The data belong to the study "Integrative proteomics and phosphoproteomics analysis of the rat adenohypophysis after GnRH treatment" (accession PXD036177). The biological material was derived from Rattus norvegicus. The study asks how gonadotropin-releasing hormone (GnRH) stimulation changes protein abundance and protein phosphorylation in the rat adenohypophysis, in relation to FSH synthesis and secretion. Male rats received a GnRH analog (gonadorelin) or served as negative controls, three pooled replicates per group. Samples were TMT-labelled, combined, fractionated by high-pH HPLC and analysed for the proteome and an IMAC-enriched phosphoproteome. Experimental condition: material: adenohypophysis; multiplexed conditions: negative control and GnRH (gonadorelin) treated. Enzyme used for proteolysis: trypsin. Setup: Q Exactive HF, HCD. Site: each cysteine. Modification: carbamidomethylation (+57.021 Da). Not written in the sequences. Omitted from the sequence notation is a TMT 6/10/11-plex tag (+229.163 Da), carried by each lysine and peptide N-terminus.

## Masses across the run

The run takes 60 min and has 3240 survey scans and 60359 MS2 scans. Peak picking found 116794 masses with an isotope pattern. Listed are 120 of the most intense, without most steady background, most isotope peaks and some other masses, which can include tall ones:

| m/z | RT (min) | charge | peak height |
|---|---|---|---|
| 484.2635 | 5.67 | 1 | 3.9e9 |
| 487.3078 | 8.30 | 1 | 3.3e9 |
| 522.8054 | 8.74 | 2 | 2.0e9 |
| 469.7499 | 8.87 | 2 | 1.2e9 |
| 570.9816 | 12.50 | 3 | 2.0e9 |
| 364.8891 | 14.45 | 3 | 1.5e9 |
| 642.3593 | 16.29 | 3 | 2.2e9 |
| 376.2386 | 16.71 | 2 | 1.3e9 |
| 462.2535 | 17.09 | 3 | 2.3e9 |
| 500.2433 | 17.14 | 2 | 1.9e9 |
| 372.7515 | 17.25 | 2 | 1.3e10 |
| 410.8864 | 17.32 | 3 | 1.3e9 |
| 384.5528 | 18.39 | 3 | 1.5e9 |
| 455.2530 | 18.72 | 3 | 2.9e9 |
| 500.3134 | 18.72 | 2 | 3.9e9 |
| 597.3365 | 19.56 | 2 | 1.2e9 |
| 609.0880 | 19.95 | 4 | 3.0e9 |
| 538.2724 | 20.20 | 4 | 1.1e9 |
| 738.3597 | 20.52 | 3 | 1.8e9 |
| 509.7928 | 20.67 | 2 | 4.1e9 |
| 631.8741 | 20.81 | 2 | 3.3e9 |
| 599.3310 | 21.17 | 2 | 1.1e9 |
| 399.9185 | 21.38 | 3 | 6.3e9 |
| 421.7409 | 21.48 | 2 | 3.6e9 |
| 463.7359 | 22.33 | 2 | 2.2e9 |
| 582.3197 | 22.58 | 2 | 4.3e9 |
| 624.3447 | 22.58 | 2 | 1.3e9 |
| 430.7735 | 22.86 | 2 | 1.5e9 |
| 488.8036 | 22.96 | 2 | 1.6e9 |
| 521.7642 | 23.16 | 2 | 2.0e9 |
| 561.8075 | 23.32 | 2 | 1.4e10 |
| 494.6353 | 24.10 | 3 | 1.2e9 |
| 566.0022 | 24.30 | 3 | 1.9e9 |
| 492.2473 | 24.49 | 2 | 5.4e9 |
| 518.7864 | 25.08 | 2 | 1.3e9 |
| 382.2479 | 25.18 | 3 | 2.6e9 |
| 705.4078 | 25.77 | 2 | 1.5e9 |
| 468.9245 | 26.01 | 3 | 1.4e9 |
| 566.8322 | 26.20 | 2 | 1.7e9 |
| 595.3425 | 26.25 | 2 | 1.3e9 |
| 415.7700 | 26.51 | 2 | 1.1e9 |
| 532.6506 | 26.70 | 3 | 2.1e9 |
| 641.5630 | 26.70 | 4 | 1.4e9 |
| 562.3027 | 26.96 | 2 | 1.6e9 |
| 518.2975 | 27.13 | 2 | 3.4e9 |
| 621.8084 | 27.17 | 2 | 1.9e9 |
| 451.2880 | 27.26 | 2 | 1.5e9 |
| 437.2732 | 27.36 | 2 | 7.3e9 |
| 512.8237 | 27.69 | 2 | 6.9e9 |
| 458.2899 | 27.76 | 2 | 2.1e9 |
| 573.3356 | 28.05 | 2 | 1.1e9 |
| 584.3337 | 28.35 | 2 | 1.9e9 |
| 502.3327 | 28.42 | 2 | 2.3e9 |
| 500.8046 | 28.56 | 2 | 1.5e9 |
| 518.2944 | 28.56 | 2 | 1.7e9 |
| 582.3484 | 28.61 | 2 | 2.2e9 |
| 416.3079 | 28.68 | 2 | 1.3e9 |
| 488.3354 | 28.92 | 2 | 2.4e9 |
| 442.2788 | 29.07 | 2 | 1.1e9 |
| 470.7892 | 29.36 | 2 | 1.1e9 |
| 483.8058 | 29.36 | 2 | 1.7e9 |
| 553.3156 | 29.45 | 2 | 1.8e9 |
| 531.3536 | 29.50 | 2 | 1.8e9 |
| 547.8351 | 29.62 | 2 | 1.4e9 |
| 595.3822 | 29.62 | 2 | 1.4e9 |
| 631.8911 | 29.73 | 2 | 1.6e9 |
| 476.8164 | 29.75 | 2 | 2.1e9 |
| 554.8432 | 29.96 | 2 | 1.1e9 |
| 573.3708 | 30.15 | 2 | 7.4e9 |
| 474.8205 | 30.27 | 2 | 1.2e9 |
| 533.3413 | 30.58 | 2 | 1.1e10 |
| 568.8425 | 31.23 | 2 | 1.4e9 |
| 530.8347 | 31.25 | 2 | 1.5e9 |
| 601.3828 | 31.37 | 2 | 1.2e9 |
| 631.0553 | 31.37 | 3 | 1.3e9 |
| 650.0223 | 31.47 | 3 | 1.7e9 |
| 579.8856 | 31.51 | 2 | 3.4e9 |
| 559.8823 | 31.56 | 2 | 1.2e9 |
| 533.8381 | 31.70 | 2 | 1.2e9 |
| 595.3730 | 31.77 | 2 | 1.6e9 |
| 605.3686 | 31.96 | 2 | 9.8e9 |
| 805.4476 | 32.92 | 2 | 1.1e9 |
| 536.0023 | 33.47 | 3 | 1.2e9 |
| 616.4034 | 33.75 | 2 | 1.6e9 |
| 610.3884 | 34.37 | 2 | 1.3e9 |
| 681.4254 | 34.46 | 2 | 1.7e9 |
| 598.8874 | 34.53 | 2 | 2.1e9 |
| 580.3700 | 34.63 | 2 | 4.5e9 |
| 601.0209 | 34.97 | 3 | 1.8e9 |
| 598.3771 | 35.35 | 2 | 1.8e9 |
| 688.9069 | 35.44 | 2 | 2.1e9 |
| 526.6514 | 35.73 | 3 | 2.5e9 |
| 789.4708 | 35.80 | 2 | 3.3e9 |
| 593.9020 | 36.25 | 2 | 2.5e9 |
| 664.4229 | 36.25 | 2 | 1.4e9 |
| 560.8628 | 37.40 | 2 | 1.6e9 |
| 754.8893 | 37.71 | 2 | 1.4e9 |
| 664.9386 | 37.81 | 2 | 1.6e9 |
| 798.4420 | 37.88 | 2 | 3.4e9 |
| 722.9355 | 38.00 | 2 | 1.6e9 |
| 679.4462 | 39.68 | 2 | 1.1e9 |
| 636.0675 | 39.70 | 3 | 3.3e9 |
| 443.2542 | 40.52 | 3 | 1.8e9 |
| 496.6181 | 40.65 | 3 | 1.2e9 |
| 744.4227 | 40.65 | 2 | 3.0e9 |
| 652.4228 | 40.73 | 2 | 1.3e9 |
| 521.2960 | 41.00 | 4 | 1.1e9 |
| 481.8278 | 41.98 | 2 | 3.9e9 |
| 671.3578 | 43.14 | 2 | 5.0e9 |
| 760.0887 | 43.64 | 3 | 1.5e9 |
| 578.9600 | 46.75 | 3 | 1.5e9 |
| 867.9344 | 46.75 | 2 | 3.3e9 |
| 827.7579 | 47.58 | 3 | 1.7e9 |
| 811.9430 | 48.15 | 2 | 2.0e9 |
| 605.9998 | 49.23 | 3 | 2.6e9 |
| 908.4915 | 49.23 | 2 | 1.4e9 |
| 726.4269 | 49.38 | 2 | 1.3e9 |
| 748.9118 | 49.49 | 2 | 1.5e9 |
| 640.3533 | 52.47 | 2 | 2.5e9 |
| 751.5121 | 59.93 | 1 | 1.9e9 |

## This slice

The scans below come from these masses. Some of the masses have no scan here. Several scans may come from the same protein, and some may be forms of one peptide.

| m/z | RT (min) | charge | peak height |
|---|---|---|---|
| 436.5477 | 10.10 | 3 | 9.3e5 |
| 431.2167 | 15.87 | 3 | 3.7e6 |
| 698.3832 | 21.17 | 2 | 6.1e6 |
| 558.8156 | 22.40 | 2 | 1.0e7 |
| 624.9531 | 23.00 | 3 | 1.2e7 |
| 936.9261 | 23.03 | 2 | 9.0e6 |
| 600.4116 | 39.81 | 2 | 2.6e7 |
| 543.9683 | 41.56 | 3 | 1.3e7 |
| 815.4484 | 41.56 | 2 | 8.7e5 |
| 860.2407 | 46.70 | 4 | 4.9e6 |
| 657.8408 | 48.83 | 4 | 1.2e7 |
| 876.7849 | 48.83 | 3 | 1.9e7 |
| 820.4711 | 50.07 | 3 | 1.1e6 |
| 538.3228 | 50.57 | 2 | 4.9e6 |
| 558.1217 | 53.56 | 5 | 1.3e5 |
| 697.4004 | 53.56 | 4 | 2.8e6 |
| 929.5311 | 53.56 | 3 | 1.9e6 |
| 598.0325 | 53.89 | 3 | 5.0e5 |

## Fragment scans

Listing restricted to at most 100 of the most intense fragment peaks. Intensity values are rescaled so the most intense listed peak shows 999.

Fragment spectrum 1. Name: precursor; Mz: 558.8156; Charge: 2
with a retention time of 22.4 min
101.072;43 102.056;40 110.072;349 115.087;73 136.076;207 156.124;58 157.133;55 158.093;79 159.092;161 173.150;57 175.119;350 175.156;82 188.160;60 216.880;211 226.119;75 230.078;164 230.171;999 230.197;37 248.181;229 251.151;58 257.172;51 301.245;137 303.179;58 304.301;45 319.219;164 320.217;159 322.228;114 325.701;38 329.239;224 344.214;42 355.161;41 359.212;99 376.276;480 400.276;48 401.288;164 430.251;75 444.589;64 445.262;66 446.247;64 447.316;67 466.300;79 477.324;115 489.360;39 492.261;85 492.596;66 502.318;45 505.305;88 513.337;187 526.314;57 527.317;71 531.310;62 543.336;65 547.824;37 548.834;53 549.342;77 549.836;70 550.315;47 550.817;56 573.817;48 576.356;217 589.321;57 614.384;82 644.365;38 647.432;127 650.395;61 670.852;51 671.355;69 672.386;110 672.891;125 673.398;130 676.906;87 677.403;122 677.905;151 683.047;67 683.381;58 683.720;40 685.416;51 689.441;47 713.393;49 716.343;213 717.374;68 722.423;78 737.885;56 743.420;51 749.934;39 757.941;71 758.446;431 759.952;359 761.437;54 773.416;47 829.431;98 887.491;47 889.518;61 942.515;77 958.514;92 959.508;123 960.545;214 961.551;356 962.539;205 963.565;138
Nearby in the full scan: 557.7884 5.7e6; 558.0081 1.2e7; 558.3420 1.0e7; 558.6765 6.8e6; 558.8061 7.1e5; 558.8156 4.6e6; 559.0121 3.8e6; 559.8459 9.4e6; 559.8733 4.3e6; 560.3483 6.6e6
Possible peptides: no confident match

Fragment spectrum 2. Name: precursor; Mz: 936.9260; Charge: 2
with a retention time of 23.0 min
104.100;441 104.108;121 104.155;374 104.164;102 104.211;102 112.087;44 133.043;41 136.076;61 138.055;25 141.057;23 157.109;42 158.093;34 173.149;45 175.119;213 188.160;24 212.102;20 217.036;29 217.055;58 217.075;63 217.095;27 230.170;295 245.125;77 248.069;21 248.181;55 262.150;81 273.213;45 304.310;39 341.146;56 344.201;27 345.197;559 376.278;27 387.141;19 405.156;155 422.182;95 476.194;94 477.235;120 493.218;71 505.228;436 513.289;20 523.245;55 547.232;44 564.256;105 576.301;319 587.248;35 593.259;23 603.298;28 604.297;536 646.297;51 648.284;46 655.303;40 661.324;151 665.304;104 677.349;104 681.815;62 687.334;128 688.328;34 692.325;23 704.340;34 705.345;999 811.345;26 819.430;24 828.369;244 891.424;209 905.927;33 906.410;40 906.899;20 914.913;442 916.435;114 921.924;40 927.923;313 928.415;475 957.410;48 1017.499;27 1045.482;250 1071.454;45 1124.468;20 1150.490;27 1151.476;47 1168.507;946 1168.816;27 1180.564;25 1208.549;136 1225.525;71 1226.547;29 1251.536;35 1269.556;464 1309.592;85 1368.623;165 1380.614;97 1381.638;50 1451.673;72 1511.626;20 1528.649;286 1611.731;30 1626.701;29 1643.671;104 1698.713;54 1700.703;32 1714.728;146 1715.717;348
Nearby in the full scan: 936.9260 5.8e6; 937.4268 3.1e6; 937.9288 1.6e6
Possible peptides:
1) DCVTPNEYTAACSR (prob. 99%)
From: Vacuolar protein sorting-associated protein 28 homolog (Vps28, B5DEN9)
Annotation: y1+ 175.119, y2+ 262.150, y3+ 422.182, y4+ 493.218, y5+ 564.256, y6+ 665.304, y7+ 828.369, y8+ 957.410, y9+ 1071.454, y10+ 1168.507, y11+ 1269.556, y12+ 1368.623, y13+ 1528.649, b1+ 345.197, b2+ 505.228, b3+ 604.297, b4+ 705.345, b6+ 916.435, b7+ 1045.482, b8+ 1208.549, b9+ 1309.592, b11+ 1451.673, y1-H2O+ 157.109, y1-NH3+ 158.093, y2-NH3+ 245.125, y3-NH3+ 405.156, y4-NH3+ 476.194, y5-NH3+ 547.232, y6-NH3+ 648.284, y7-NH3+ 811.345, y10-H2O+ 1150.490, y10-NH3+ 1151.476, y11-H2O+ 1251.536, y13-NH3+ 1511.626, b4-H2O+ 687.334, a2+ 477.235, a3+ 576.301, a4+ 677.349, prec-H2O++ 927.923, prec-NH3++ 928.415, internal-PN 212.102, internal-CS 248.069, internal-PNE 341.146, immonium R-NH3 112.087, immonium C(cam) 133.043, immonium Y 136.076, cleaved tag 230.170

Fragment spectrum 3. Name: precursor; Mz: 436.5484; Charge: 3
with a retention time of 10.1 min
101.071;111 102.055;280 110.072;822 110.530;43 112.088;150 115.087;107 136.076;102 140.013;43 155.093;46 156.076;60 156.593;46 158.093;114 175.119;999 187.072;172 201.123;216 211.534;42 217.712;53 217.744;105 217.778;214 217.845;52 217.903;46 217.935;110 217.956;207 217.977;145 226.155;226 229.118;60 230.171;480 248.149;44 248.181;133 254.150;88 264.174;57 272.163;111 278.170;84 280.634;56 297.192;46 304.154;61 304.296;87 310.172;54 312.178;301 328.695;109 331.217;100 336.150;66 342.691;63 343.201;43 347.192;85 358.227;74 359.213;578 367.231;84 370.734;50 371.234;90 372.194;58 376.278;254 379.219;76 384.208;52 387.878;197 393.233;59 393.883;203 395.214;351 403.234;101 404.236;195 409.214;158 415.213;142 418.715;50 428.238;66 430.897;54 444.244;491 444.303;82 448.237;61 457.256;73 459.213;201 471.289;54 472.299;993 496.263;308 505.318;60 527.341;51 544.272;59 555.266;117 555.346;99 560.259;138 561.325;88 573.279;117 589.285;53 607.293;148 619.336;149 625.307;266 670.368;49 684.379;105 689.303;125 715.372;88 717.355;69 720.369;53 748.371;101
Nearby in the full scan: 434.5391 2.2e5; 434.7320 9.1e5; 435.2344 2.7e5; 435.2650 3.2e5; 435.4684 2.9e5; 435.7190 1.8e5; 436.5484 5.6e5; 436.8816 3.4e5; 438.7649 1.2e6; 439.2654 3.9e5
Possible peptides:
1) ELM[Oxidation]ETM[Oxidation]HR (prob. 99%)
From: Vacuolar protein sorting-associated protein 28 homolog (Vps28, B5DEN9)
Annotation: y1+ 175.119, y2+ 312.178, y2++ 156.593, y3+ 459.213, y4+ 560.259, y4++ 280.634, y5+ 689.303, b1+ 359.213, b2+ 472.299, b3+ 619.336, b4+ 748.371, y1-NH3+ 158.093, y3-CH4SO+ 395.214, y4-CH4SO+ 496.263, y5-CH4SO+ 625.307, y5-H2O++ 336.150, b4-CH4SO+ 684.379, a1+ 331.217, a2+ 444.303, prec-CH4SO+++ 415.213, immonium E 102.055, immonium H 110.072, immonium R-NH3 112.088, cleaved tag 230.171

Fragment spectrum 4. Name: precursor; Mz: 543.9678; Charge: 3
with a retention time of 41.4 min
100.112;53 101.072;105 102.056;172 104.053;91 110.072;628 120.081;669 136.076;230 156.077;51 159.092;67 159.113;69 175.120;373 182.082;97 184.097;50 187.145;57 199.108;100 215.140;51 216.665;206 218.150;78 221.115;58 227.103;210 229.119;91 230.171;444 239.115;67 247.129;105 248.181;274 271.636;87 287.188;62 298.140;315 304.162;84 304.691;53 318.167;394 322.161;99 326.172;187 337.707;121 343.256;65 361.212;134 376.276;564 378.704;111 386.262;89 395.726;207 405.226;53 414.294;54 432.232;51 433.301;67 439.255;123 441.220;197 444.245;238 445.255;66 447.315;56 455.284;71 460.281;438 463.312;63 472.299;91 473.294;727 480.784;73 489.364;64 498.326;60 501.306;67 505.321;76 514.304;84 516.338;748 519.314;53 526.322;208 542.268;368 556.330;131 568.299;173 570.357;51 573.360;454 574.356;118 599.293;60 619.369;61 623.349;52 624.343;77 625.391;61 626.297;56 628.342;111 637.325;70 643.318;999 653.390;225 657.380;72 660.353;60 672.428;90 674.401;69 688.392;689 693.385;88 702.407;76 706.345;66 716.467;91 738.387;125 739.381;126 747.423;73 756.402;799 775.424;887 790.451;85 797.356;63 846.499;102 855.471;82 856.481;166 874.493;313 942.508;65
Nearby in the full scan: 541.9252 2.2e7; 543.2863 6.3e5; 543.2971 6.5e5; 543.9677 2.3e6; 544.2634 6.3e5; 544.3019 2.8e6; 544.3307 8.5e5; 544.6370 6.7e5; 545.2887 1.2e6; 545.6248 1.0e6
Possible peptides:
1) MVLDSVLTTHER (prob. 99%)
From: Mitochondrial ribosomal protein L48 (Mrpl48, A0ABK0LPD6)
Annotation: y1+ 175.120, y2+ 304.162, y3+ 441.220, y3++ 221.115, y4+ 542.268, y4++ 271.636, y5+ 643.318, y5++ 322.161, y6+ 756.402, y6++ 378.704, y7+ 855.471, y8+ 942.508, b1+ 361.212, b2+ 460.281, b3+ 573.360, b4+ 688.392, b5+ 775.424, b6+ 874.493, y5-NH3+ 626.297, y6-H2O+ 738.387, y6-NH3+ 739.381, b6-H2O+ 856.481, a6+ 846.499, internal-LT-CO 187.145, internal-LT 215.140, internal-LD 229.119, internal-TH 239.115, immonium E 102.056, immonium M 104.053, immonium H 110.072, cleaved tag 230.171

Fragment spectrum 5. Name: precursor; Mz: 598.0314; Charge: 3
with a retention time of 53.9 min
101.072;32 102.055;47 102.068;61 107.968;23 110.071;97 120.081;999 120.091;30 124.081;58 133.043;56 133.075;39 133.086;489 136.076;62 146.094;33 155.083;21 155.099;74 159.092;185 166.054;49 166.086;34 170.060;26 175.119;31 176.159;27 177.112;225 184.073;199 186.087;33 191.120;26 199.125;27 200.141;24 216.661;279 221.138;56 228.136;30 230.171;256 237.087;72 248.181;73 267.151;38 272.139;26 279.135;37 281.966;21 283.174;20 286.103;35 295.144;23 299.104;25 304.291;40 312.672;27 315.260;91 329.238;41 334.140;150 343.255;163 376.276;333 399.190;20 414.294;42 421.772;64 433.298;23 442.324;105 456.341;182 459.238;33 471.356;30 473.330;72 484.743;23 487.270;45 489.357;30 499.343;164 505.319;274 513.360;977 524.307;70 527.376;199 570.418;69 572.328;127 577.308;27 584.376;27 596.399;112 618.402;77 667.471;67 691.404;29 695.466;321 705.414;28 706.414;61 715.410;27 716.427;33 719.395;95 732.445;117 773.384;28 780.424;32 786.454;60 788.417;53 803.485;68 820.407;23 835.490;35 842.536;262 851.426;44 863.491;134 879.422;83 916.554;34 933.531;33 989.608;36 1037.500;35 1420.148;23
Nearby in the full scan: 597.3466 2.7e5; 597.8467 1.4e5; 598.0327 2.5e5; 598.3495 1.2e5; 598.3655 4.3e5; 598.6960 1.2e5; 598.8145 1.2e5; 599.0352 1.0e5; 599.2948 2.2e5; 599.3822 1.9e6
Possible peptides:
1) VLPGVFFANLEK (prob. 98%)
From: Leucine rich repeat containing 25 (Lrrc25, A0A8I5ZL91)
Annotation: y1+ 376.276, y2+ 505.319, y3+ 618.402, y4+ 732.445, y5+ 803.485, b1+ 329.238, b2+ 442.324, b4+ 596.399, b5+ 695.466, b6+ 842.536, b7+ 989.608, y5-NH3+ 786.454, y6-NH3+ 933.531, a5+ 667.471, immonium E 102.055, immonium F 120.081, cleaved tag 230.171

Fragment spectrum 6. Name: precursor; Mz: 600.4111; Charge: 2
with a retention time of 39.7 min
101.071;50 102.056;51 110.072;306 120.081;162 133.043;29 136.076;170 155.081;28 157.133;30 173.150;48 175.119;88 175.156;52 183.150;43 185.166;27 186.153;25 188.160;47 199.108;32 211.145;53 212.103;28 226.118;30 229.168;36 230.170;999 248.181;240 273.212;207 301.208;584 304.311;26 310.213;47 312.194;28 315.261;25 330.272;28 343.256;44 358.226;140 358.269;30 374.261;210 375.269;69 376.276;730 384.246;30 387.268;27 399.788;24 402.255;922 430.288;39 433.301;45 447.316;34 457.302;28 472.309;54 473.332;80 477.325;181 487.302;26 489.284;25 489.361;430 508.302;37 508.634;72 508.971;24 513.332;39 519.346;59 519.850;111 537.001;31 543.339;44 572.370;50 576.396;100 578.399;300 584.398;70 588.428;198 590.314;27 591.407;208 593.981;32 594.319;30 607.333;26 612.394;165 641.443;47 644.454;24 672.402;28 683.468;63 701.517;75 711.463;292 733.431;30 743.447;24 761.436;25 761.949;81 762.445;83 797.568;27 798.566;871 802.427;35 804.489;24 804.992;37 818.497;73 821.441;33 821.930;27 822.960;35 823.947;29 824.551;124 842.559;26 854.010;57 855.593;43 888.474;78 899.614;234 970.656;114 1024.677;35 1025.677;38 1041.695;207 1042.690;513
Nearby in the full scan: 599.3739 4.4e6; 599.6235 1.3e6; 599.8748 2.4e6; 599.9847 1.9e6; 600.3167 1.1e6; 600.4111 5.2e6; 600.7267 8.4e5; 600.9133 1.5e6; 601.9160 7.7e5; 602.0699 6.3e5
Possible peptides:
1) ATPLVLK (prob. 95%)
From: Ectonucleoside triphosphate diphosphohydrolase 6 (Entpd6, Q9ER31)
Annotation: y1+ 376.276, y2+ 489.361, y3+ 588.428, y4+ 701.517, y5+ 798.566, y5++ 399.788, y6+ 899.614, b1+ 301.208, b2+ 402.255, b4+ 612.394, b5+ 711.463, b6+ 824.551, y1-H2O+ 358.269, b2-H2O+ 384.246, a1+ 273.212, a2+ 374.261, a4+ 584.398, a5+ 683.468, prec-H2O++ 591.407, internal-PL-CO 183.150, internal-TP 199.108, internal-PL 211.145, internal-PLV 310.213, internal-TPL 312.194, cleaved tag 230.170

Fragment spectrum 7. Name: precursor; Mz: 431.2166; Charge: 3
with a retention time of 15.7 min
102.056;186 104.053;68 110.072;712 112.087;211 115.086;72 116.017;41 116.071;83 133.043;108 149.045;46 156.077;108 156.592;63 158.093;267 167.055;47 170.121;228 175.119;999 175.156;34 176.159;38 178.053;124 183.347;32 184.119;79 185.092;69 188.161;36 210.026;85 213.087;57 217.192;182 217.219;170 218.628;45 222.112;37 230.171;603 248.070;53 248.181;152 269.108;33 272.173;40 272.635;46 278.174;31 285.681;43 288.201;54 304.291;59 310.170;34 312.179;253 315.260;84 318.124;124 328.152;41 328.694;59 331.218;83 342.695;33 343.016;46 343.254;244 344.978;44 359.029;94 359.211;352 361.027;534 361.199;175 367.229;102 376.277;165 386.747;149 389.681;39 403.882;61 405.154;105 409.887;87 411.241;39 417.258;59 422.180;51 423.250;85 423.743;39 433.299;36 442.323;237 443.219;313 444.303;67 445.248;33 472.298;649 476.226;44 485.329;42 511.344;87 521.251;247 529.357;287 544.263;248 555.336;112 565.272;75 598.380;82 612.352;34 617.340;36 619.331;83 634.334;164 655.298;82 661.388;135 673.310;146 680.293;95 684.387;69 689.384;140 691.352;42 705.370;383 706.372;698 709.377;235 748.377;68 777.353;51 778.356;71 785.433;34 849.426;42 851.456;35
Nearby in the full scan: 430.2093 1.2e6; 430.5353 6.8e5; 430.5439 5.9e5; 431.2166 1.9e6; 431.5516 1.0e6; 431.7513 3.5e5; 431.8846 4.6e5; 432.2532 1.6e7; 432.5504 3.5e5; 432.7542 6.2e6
Relative to scan 3, this peptide measures about 16.00 Da lighter. Shared peaks include scan 3's b1+, b2+, b3+, b4+, y1+, y2+ and y2++. Shifted by that mass, divided by the ion's charge: scan 3's y3+ to 443.219, y4+ to 544.263, y4++ to 272.635, y5+ to 673.310.
Possible peptides:
1) ELM[Oxidation]ETMHR (prob. 99%)
From: Vacuolar protein sorting-associated protein 28 homolog (Vps28, B5DEN9)
Annotation: y1+ 175.119, y2+ 312.179, y2++ 156.592, y3+ 443.219, y3++ 222.112, y4+ 544.263, y4++ 272.635, y5+ 673.310, b1+ 359.211, b2+ 472.298, b3+ 619.331, b4+ 748.377, b5+ 849.426, y1-NH3+ 158.093, y5-H2O+ 655.298, y5-H2O++ 328.152, b3-CH4SO+ 555.336, a1+ 331.218, a2+ 444.303, immonium E 102.056, immonium M 104.053, immonium H 110.072, immonium R-NH3 112.087, cleaved tag 230.171

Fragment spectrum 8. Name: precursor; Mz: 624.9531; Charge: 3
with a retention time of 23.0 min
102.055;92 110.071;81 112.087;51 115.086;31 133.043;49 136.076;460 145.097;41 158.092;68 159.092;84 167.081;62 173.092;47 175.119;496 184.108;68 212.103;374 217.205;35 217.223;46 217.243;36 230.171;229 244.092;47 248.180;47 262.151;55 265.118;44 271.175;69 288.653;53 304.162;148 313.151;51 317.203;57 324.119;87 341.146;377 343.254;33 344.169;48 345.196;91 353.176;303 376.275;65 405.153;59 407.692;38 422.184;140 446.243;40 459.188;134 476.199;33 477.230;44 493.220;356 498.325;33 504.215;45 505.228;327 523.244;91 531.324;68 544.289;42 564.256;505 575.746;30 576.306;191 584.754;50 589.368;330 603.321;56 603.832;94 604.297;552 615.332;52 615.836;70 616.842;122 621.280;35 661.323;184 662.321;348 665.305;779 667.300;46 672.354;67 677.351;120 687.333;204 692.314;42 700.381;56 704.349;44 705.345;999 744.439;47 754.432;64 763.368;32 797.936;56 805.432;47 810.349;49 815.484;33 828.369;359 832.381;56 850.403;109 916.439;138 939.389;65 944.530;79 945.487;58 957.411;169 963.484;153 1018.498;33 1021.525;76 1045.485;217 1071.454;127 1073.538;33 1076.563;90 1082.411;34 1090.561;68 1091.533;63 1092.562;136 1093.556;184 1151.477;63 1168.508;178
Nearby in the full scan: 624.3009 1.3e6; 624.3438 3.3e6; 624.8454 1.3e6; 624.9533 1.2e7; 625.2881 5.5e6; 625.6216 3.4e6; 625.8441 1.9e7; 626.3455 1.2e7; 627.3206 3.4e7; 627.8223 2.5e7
Same neutral mass as scan 2, at another charge and at about the same time. Shared peaks include that scan's y3+, y4+, y5+, y6+, y7+, y8+, y9+ and y10+.
Possible peptides:
1) DCVTPNEYTAACSR (prob. 99%)
From: Vacuolar protein sorting-associated protein 28 homolog (Vps28, B5DEN9)
Annotation: y1+ 175.119, y2+ 262.151, y3+ 422.184, y4+ 493.220, y5+ 564.256, y6+ 665.305, y7+ 828.369, y8+ 957.411, y9+ 1071.454, y10+ 1168.508, y10++ 584.754, b1+ 345.196, b2+ 505.228, b3+ 604.297, b4+ 705.345, b6+ 916.439, b7+ 1045.485, y1-NH3+ 158.092, y3-NH3+ 405.153, y10-NH3+ 1151.477, y10-H2O++ 575.746, b4-H2O+ 687.333, a1+ 317.203, a2+ 477.230, a3+ 576.306, a4+ 677.351, internal-TA-CO 145.097, internal-TA 173.092, internal-PN-CO 184.108, internal-PN 212.103, internal-NE 244.092, internal-YT 265.118, internal-TPN 313.151, internal-PNE 341.146, immonium E 102.055, immonium R-NH3 112.087, immonium C(cam) 133.043, immonium Y 136.076, cleaved tag 230.171
Probable second peptide in the scan: SETDTSLIR, charge 2, m/z 625.84; its peaks: b2+ 446.243, y5+ 589.368, b4+ 662.321, b5+ 763.368, b6+ 850.403, b7+ 963.484, b8+ 1076.563

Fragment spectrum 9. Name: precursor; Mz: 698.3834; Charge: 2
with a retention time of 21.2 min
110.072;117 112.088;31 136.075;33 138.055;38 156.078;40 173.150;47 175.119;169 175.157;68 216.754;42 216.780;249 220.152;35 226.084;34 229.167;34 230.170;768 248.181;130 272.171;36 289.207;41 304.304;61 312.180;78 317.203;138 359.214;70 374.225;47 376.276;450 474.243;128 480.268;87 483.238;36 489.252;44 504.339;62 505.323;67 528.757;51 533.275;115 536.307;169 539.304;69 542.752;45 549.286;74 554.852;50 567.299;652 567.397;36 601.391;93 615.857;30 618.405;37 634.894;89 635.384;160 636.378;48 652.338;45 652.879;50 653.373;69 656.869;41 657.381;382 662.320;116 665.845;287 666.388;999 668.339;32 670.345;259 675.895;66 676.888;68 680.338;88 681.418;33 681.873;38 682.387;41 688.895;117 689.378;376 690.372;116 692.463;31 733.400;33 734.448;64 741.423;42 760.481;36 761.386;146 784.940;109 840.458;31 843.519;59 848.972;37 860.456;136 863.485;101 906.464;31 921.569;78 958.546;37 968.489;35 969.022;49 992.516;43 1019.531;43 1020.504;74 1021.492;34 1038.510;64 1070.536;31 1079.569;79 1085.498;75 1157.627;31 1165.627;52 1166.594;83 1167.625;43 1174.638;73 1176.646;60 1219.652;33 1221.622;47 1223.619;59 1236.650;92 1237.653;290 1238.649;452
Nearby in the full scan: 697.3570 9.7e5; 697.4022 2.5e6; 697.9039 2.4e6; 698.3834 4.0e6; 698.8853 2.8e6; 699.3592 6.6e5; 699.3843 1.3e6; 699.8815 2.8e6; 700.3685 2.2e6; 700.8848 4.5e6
Possible peptides:
1) SSEEVVCK (prob. 99%)
From: Acyl-coenzyme A thioesterase THEM4 (Them4, Q566R0)
Annotation: y1+ 376.276, y2+ 536.307, y3+ 635.384, y4+ 734.448, y5+ 863.485, y6+ 992.516, y7+ 1079.569, b1+ 317.203, b3+ 533.275, b4+ 662.320, b5+ 761.386, b6+ 860.456, b7+ 1020.504, y4-NH3++ 359.214, a1+ 289.207, prec-H2O++ 689.378, cleaved tag 230.170

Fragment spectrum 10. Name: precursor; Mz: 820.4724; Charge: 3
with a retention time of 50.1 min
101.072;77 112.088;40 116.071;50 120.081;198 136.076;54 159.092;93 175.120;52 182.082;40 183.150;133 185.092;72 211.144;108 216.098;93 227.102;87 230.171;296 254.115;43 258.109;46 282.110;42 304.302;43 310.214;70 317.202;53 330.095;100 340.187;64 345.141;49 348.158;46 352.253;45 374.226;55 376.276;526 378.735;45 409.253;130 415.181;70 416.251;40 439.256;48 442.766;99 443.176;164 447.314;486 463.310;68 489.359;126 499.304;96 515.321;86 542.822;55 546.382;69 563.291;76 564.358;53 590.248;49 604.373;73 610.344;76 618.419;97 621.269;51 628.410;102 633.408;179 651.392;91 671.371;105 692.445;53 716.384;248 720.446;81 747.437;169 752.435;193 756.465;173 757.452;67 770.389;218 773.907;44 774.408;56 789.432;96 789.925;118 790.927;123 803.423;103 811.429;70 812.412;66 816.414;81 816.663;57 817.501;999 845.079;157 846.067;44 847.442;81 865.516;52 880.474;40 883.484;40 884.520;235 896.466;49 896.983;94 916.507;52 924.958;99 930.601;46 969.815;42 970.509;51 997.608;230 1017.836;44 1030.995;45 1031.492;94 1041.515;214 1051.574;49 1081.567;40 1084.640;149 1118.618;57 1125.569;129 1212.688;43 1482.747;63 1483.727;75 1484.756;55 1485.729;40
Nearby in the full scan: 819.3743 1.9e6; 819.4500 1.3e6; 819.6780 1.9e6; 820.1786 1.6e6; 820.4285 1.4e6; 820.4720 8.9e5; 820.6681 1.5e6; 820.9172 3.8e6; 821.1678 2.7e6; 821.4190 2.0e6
Possible peptides:
1) WVLQQLSQETSLPSSVAK (prob. 99%)
From: Protein prenyltransferase alpha subunit repeat containing 1 (Ptar1, D3ZWG9)
Annotation: y1+ 376.276, y2+ 447.314, y3+ 546.382, y4+ 633.408, y5+ 720.446, y6+ 817.501, y6++ 409.253, y15++ 916.507, b1+ 416.251, b2+ 515.321, b3+ 628.410, b4+ 756.465, b5+ 884.520, b6+ 997.608, b7+ 1084.640, b8+ 1212.688, internal-SQE 345.141, immonium Q 101.072, immonium W 159.092, cleaved tag 230.171

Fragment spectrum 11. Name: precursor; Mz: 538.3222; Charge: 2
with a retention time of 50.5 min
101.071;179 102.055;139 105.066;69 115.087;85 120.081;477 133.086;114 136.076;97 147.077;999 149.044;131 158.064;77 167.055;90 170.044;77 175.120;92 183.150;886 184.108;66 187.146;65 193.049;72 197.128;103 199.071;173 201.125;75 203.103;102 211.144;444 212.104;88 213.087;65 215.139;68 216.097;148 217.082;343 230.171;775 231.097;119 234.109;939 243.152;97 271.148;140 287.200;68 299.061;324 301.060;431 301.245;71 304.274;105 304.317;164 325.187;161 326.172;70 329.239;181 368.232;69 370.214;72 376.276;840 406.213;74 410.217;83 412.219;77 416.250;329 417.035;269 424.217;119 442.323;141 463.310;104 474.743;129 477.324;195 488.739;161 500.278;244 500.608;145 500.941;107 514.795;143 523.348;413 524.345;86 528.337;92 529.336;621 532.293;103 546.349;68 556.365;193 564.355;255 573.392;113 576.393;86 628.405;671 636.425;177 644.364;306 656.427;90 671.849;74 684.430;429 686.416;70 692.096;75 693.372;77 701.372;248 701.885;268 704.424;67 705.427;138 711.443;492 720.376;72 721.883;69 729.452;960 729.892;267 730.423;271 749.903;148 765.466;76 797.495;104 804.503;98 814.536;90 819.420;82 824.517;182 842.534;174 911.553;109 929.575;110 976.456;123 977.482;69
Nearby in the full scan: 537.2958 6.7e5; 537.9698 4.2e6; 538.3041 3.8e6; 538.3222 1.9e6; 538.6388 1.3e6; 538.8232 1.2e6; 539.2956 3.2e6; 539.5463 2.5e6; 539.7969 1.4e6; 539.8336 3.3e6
Possible peptides:
1) WLVTLSQ (prob. 98%)
From: Protein prenyltransferase alpha subunit repeat containing 1 (Ptar1, D3ZWG9)
Annotation: y1+ 147.077, y2+ 234.109, b1+ 416.250, b2+ 529.336, b3+ 628.405, b4+ 729.452, b5+ 842.534, b6+ 929.575, y2-H2O+ 216.097, y2-NH3+ 217.082, b4-H2O+ 711.443, b5-H2O+ 824.517, b6-H2O+ 911.553, a5+ 814.536, immonium Q 101.071, cleaved tag 230.171

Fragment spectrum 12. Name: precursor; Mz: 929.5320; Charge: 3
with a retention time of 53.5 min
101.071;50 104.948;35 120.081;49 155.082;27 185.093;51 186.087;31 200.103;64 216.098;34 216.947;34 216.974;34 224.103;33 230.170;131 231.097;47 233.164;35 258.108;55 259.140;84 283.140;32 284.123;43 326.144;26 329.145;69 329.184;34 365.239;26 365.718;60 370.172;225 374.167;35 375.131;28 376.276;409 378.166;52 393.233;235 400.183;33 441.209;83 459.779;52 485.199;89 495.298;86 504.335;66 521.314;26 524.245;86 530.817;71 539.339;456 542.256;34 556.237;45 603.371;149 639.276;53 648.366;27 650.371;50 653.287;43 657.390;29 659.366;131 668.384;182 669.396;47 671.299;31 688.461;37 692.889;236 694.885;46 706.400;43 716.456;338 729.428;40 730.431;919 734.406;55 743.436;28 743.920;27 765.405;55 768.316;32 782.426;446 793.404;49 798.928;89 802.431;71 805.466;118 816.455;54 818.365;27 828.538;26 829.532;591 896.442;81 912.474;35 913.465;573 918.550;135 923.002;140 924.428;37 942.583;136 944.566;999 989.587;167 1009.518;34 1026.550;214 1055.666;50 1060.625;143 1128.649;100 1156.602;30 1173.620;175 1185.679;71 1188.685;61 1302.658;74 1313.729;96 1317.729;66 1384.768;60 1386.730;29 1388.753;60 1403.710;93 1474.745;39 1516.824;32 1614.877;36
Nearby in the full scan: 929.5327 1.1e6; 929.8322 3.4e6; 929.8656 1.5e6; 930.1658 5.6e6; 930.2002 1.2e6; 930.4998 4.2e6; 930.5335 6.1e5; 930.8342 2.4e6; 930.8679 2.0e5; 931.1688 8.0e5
Possible peptides:
1) FLSEVLAAQEAQSQLLVPEQK (prob. 99%)
From: Inositol polyphosphate 5-phosphatase OCRL (Ocrl, D3ZGS3)
Annotation: y1+ 376.276, y2+ 504.335, y4+ 730.431, y4++ 365.718, y6+ 942.583, y7+ 1055.666, b4+ 706.400, b5+ 805.466, b6+ 918.550, b7+ 989.587, b8+ 1060.625, b9+ 1188.685, b10+ 1317.729, b11+ 1388.753, b12+ 1516.824, internal-AQE 329.145, internal-SQL 329.184, internal-AAQE 400.183, immonium Q 101.071, immonium F 120.081, cleaved tag 230.170
Probable second peptide in the scan: YPLIIDPSGQATEFIMNEYK, charge 3, m/z 929.83; its peaks: y2+ 539.339, b3+ 603.371, y3+ 668.384, b4+ 716.456, y4+ 782.426, y5+ 913.465, b6+ 944.566, y6+ 1026.550, b8+ 1128.649, y7+ 1173.620, b9+ 1185.679, y8+ 1302.658, b10+ 1313.729, b11+ 1384.768, y9+ 1403.710, y10+ 1474.745

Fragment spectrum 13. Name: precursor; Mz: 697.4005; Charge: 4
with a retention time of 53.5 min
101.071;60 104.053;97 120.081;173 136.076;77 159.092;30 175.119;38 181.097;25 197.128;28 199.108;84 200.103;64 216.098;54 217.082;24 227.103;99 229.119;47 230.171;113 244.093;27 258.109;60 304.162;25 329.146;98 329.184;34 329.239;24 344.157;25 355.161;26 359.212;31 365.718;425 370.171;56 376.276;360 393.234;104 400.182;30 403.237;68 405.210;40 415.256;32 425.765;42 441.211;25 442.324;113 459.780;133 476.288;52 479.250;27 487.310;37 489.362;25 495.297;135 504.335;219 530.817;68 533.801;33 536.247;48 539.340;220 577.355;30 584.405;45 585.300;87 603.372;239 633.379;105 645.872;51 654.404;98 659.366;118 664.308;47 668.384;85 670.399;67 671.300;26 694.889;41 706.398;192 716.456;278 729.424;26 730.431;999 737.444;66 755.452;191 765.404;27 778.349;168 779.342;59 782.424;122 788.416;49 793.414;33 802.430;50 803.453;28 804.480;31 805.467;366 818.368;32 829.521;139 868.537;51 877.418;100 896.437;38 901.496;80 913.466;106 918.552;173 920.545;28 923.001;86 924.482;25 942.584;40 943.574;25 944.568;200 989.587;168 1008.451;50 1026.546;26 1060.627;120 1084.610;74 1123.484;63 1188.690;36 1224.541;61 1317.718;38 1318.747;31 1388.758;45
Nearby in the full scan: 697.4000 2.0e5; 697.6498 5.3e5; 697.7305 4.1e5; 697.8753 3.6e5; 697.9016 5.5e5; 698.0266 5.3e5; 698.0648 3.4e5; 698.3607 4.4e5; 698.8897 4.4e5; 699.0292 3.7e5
Same neutral mass as scan 12, at another charge and at about the same time. Shared peaks include scan 12's b9+, b10+, b11+, y1+, y2+, y4+, y4++ and y6+.
Possible peptides:
1) FLSEVLAAQEAQSQLLVPEQK (prob. 99%)
From: Inositol polyphosphate 5-phosphatase OCRL (Ocrl, D3ZGS3)
Annotation: y1+ 376.276, y2+ 504.335, y3+ 633.379, y4+ 730.431, y4++ 365.718, y5++ 415.256, y6+ 942.584, b3+ 577.355, b4+ 706.398, b5+ 805.467, b6+ 918.552, b7+ 989.587, b8+ 1060.627, b9+ 1188.690, b10+ 1317.718, b11+ 1388.758, y2-NH3+ 487.310, internal-AQE 329.146, internal-SQL 329.184, internal-QSQ 344.157, internal-PEQ 355.161, internal-AAQE 400.182, immonium Q 101.071, immonium F 120.081, cleaved tag 230.171
Probable second peptide in the scan: VIPDTLTDMVNQMTER, charge 3, m/z 698.03; its peaks: y1+ 175.119, y2+ 304.162, y3+ 405.210, b2+ 442.324, y4+ 536.247, b4+ 654.404, y5+ 664.308, b5+ 755.452, y6+ 778.349, b6+ 868.537, y7+ 877.418, b8+ 1084.610, y9+ 1123.484, y10+ 1224.541

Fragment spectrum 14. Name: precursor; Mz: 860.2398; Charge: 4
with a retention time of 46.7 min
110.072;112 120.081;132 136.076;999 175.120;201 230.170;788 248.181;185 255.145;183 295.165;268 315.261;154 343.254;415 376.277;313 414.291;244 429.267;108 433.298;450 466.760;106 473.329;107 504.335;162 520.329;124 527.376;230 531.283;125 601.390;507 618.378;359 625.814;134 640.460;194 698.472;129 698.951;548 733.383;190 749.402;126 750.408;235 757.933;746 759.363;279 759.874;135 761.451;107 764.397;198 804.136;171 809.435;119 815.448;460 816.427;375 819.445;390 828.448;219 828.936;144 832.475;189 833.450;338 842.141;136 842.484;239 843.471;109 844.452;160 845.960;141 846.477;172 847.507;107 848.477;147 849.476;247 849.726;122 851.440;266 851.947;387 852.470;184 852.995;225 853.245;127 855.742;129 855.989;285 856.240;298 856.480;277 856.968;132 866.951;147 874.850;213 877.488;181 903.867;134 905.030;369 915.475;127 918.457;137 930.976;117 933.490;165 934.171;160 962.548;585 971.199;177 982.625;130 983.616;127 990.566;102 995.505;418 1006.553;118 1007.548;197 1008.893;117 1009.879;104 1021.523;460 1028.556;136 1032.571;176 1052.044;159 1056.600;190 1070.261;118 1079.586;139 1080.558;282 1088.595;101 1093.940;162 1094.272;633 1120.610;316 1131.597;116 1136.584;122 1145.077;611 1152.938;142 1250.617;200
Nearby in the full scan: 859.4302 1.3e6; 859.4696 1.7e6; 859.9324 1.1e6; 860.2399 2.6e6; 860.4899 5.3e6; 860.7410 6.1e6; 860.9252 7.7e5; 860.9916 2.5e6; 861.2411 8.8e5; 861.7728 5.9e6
Possible peptides:
1) LAILGGVEGKPAEDDKELVSPCLSPR (prob. 99%)
From: Ectonucleoside triphosphate diphosphohydrolase 6 (Entpd6, Q9ER31)
Annotation: y1+ 175.120, y8+ 915.475, y9+ 1028.556, y11++ 757.933, y12++ 815.448, y16++ 1021.523, y18+++ 819.445, y22+++ 933.490, y23+++ 971.199, y24+++ 1008.893, y25+++ 1032.571, b1+ 343.254, b2+ 414.291, b3+ 527.376, b4+ 640.460, b8+ 982.625, b10++ 698.951, b13++ 847.507, b14++ 905.030, b15++ 962.548, b17+++ 804.136, b19+++ 874.850, b20+++ 903.867, b25+++ 1088.595, y2-NH3+ 255.145, a1+ 315.261, prec-H2O++++ 855.742, prec-NH3++++ 855.989, cleaved tag 230.170, prec-NH3++++ M+1 856.240

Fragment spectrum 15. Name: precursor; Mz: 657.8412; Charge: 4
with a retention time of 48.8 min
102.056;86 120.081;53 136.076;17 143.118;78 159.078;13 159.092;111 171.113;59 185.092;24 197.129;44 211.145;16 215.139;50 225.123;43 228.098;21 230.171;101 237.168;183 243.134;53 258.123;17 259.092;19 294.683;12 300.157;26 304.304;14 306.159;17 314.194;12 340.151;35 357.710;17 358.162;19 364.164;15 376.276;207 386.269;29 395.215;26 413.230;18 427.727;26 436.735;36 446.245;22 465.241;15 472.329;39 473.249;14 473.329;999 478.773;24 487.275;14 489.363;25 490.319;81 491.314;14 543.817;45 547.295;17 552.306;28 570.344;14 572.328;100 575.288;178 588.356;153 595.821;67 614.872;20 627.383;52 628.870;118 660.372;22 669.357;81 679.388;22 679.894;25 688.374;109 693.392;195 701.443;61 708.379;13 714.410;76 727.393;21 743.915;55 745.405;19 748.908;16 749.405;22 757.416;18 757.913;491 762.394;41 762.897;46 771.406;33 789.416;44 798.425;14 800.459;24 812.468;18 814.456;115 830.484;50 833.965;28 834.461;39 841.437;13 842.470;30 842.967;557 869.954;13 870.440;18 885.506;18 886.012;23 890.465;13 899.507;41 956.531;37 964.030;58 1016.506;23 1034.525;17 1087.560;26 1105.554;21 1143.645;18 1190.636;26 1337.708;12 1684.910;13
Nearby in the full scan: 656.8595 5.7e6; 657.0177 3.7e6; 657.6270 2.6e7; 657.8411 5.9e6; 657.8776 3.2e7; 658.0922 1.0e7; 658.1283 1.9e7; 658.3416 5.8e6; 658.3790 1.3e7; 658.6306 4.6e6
Possible peptides:
1) SEEITTGSAWFSFLESHNK (prob. 99%)
From: Astrocytic phosphoprotein PEA-15 (Pea15, Q5U318)
Annotation: y1+ 376.276, y2+ 490.319, y3+ 627.383, y3++ 314.194, y4+ 714.410, y4++ 357.710, y6+ 956.531, y6++ 478.773, y7++ 552.306, y8+ 1190.636, y8++ 595.821, y9+ 1337.708, y9++ 669.357, y10++ 762.394, y12++ 841.437, y13++ 869.954, b2+ 446.245, b3+ 575.288, b4+ 688.374, b5+ 789.416, b6+ 890.465, b8+ 1034.525, b9+ 1105.554, y5-H2O++ 413.230, b5-H2O+ 771.406, b8-H2O+ 1016.506, b9-H2O+ 1087.560, a3+ 547.295, immonium E 102.056, immonium F 120.081, immonium W 159.092, cleaved tag 230.171, y10++ M+1 762.897
Probable second peptide in the scan: RPFTQNLGLEELGIELDPK, charge 4, m/z 657.63; its peaks: y2+ 473.329, y3+ 588.356, y4+ 701.443, y5+ 830.484, b8+ 1143.645

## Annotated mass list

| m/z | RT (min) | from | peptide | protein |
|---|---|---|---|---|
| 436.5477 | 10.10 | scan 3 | ELM[Oxidation]ETM[Oxidation]HR | Vps28 |
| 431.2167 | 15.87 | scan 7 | ELM[Oxidation]ETMHR | Vps28 |
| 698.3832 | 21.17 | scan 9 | SSEEVVCK | Them4 |
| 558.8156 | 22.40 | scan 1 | unknown | - |
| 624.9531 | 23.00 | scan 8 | DCVTPNEYTAACSR | Vps28 |
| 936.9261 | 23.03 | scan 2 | DCVTPNEYTAACSR | Vps28 |
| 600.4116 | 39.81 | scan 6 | ATPLVLK | Entpd6 |
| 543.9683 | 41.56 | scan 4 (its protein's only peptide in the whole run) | MVLDSVLTTHER | Mrpl48 (rests on one peptide) |
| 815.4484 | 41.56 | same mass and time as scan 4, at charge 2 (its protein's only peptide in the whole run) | MVLDSVLTTHER | Mrpl48 (rests on one peptide) |
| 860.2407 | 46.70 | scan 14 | LAILGGVEGKPAEDDKELVSPCLSPR | Entpd6 |
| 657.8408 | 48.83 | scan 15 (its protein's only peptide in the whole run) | SEEITTGSAWFSFLESHNK | Pea15 (rests on one peptide) |
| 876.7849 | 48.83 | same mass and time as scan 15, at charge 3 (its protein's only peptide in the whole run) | SEEITTGSAWFSFLESHNK | Pea15 (rests on one peptide) |
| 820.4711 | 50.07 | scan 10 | WVLQQLSQETSLPSSVAK | Ptar1 |
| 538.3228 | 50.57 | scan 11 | WLVTLSQ | Ptar1 |
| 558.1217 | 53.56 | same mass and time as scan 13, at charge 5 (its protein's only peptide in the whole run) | FLSEVLAAQEAQSQLLVPEQK | Ocrl (rests on one peptide) |
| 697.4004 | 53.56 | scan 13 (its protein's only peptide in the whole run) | FLSEVLAAQEAQSQLLVPEQK | Ocrl (rests on one peptide) |
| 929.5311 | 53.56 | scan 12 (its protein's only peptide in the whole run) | FLSEVLAAQEAQSQLLVPEQK | Ocrl (rests on one peptide) |
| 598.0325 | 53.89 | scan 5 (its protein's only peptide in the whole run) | VLPGVFFANLEK | Lrrc25 (rests on one peptide) |

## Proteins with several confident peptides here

- Scans 2, 3, 7 and 8: 2 peptides of Vacuolar protein sorting-associated protein 28 homolog (Vps28, B5DEN9). These scans cover residues 66-79 and 166-173 of its 228 residues.
- Scans 6 and 14: 2 peptides of Ectonucleoside triphosphate diphosphohydrolase 6 (Entpd6, Q9ER31). These scans cover residues 146-152 and 276-301 of its 455 residues.
- Scans 10 and 11: 2 peptides of Protein prenyltransferase alpha subunit repeat containing 1 (Ptar1, D3ZWG9). These scans cover residues 229-246 and 503-509 of its 509 residues.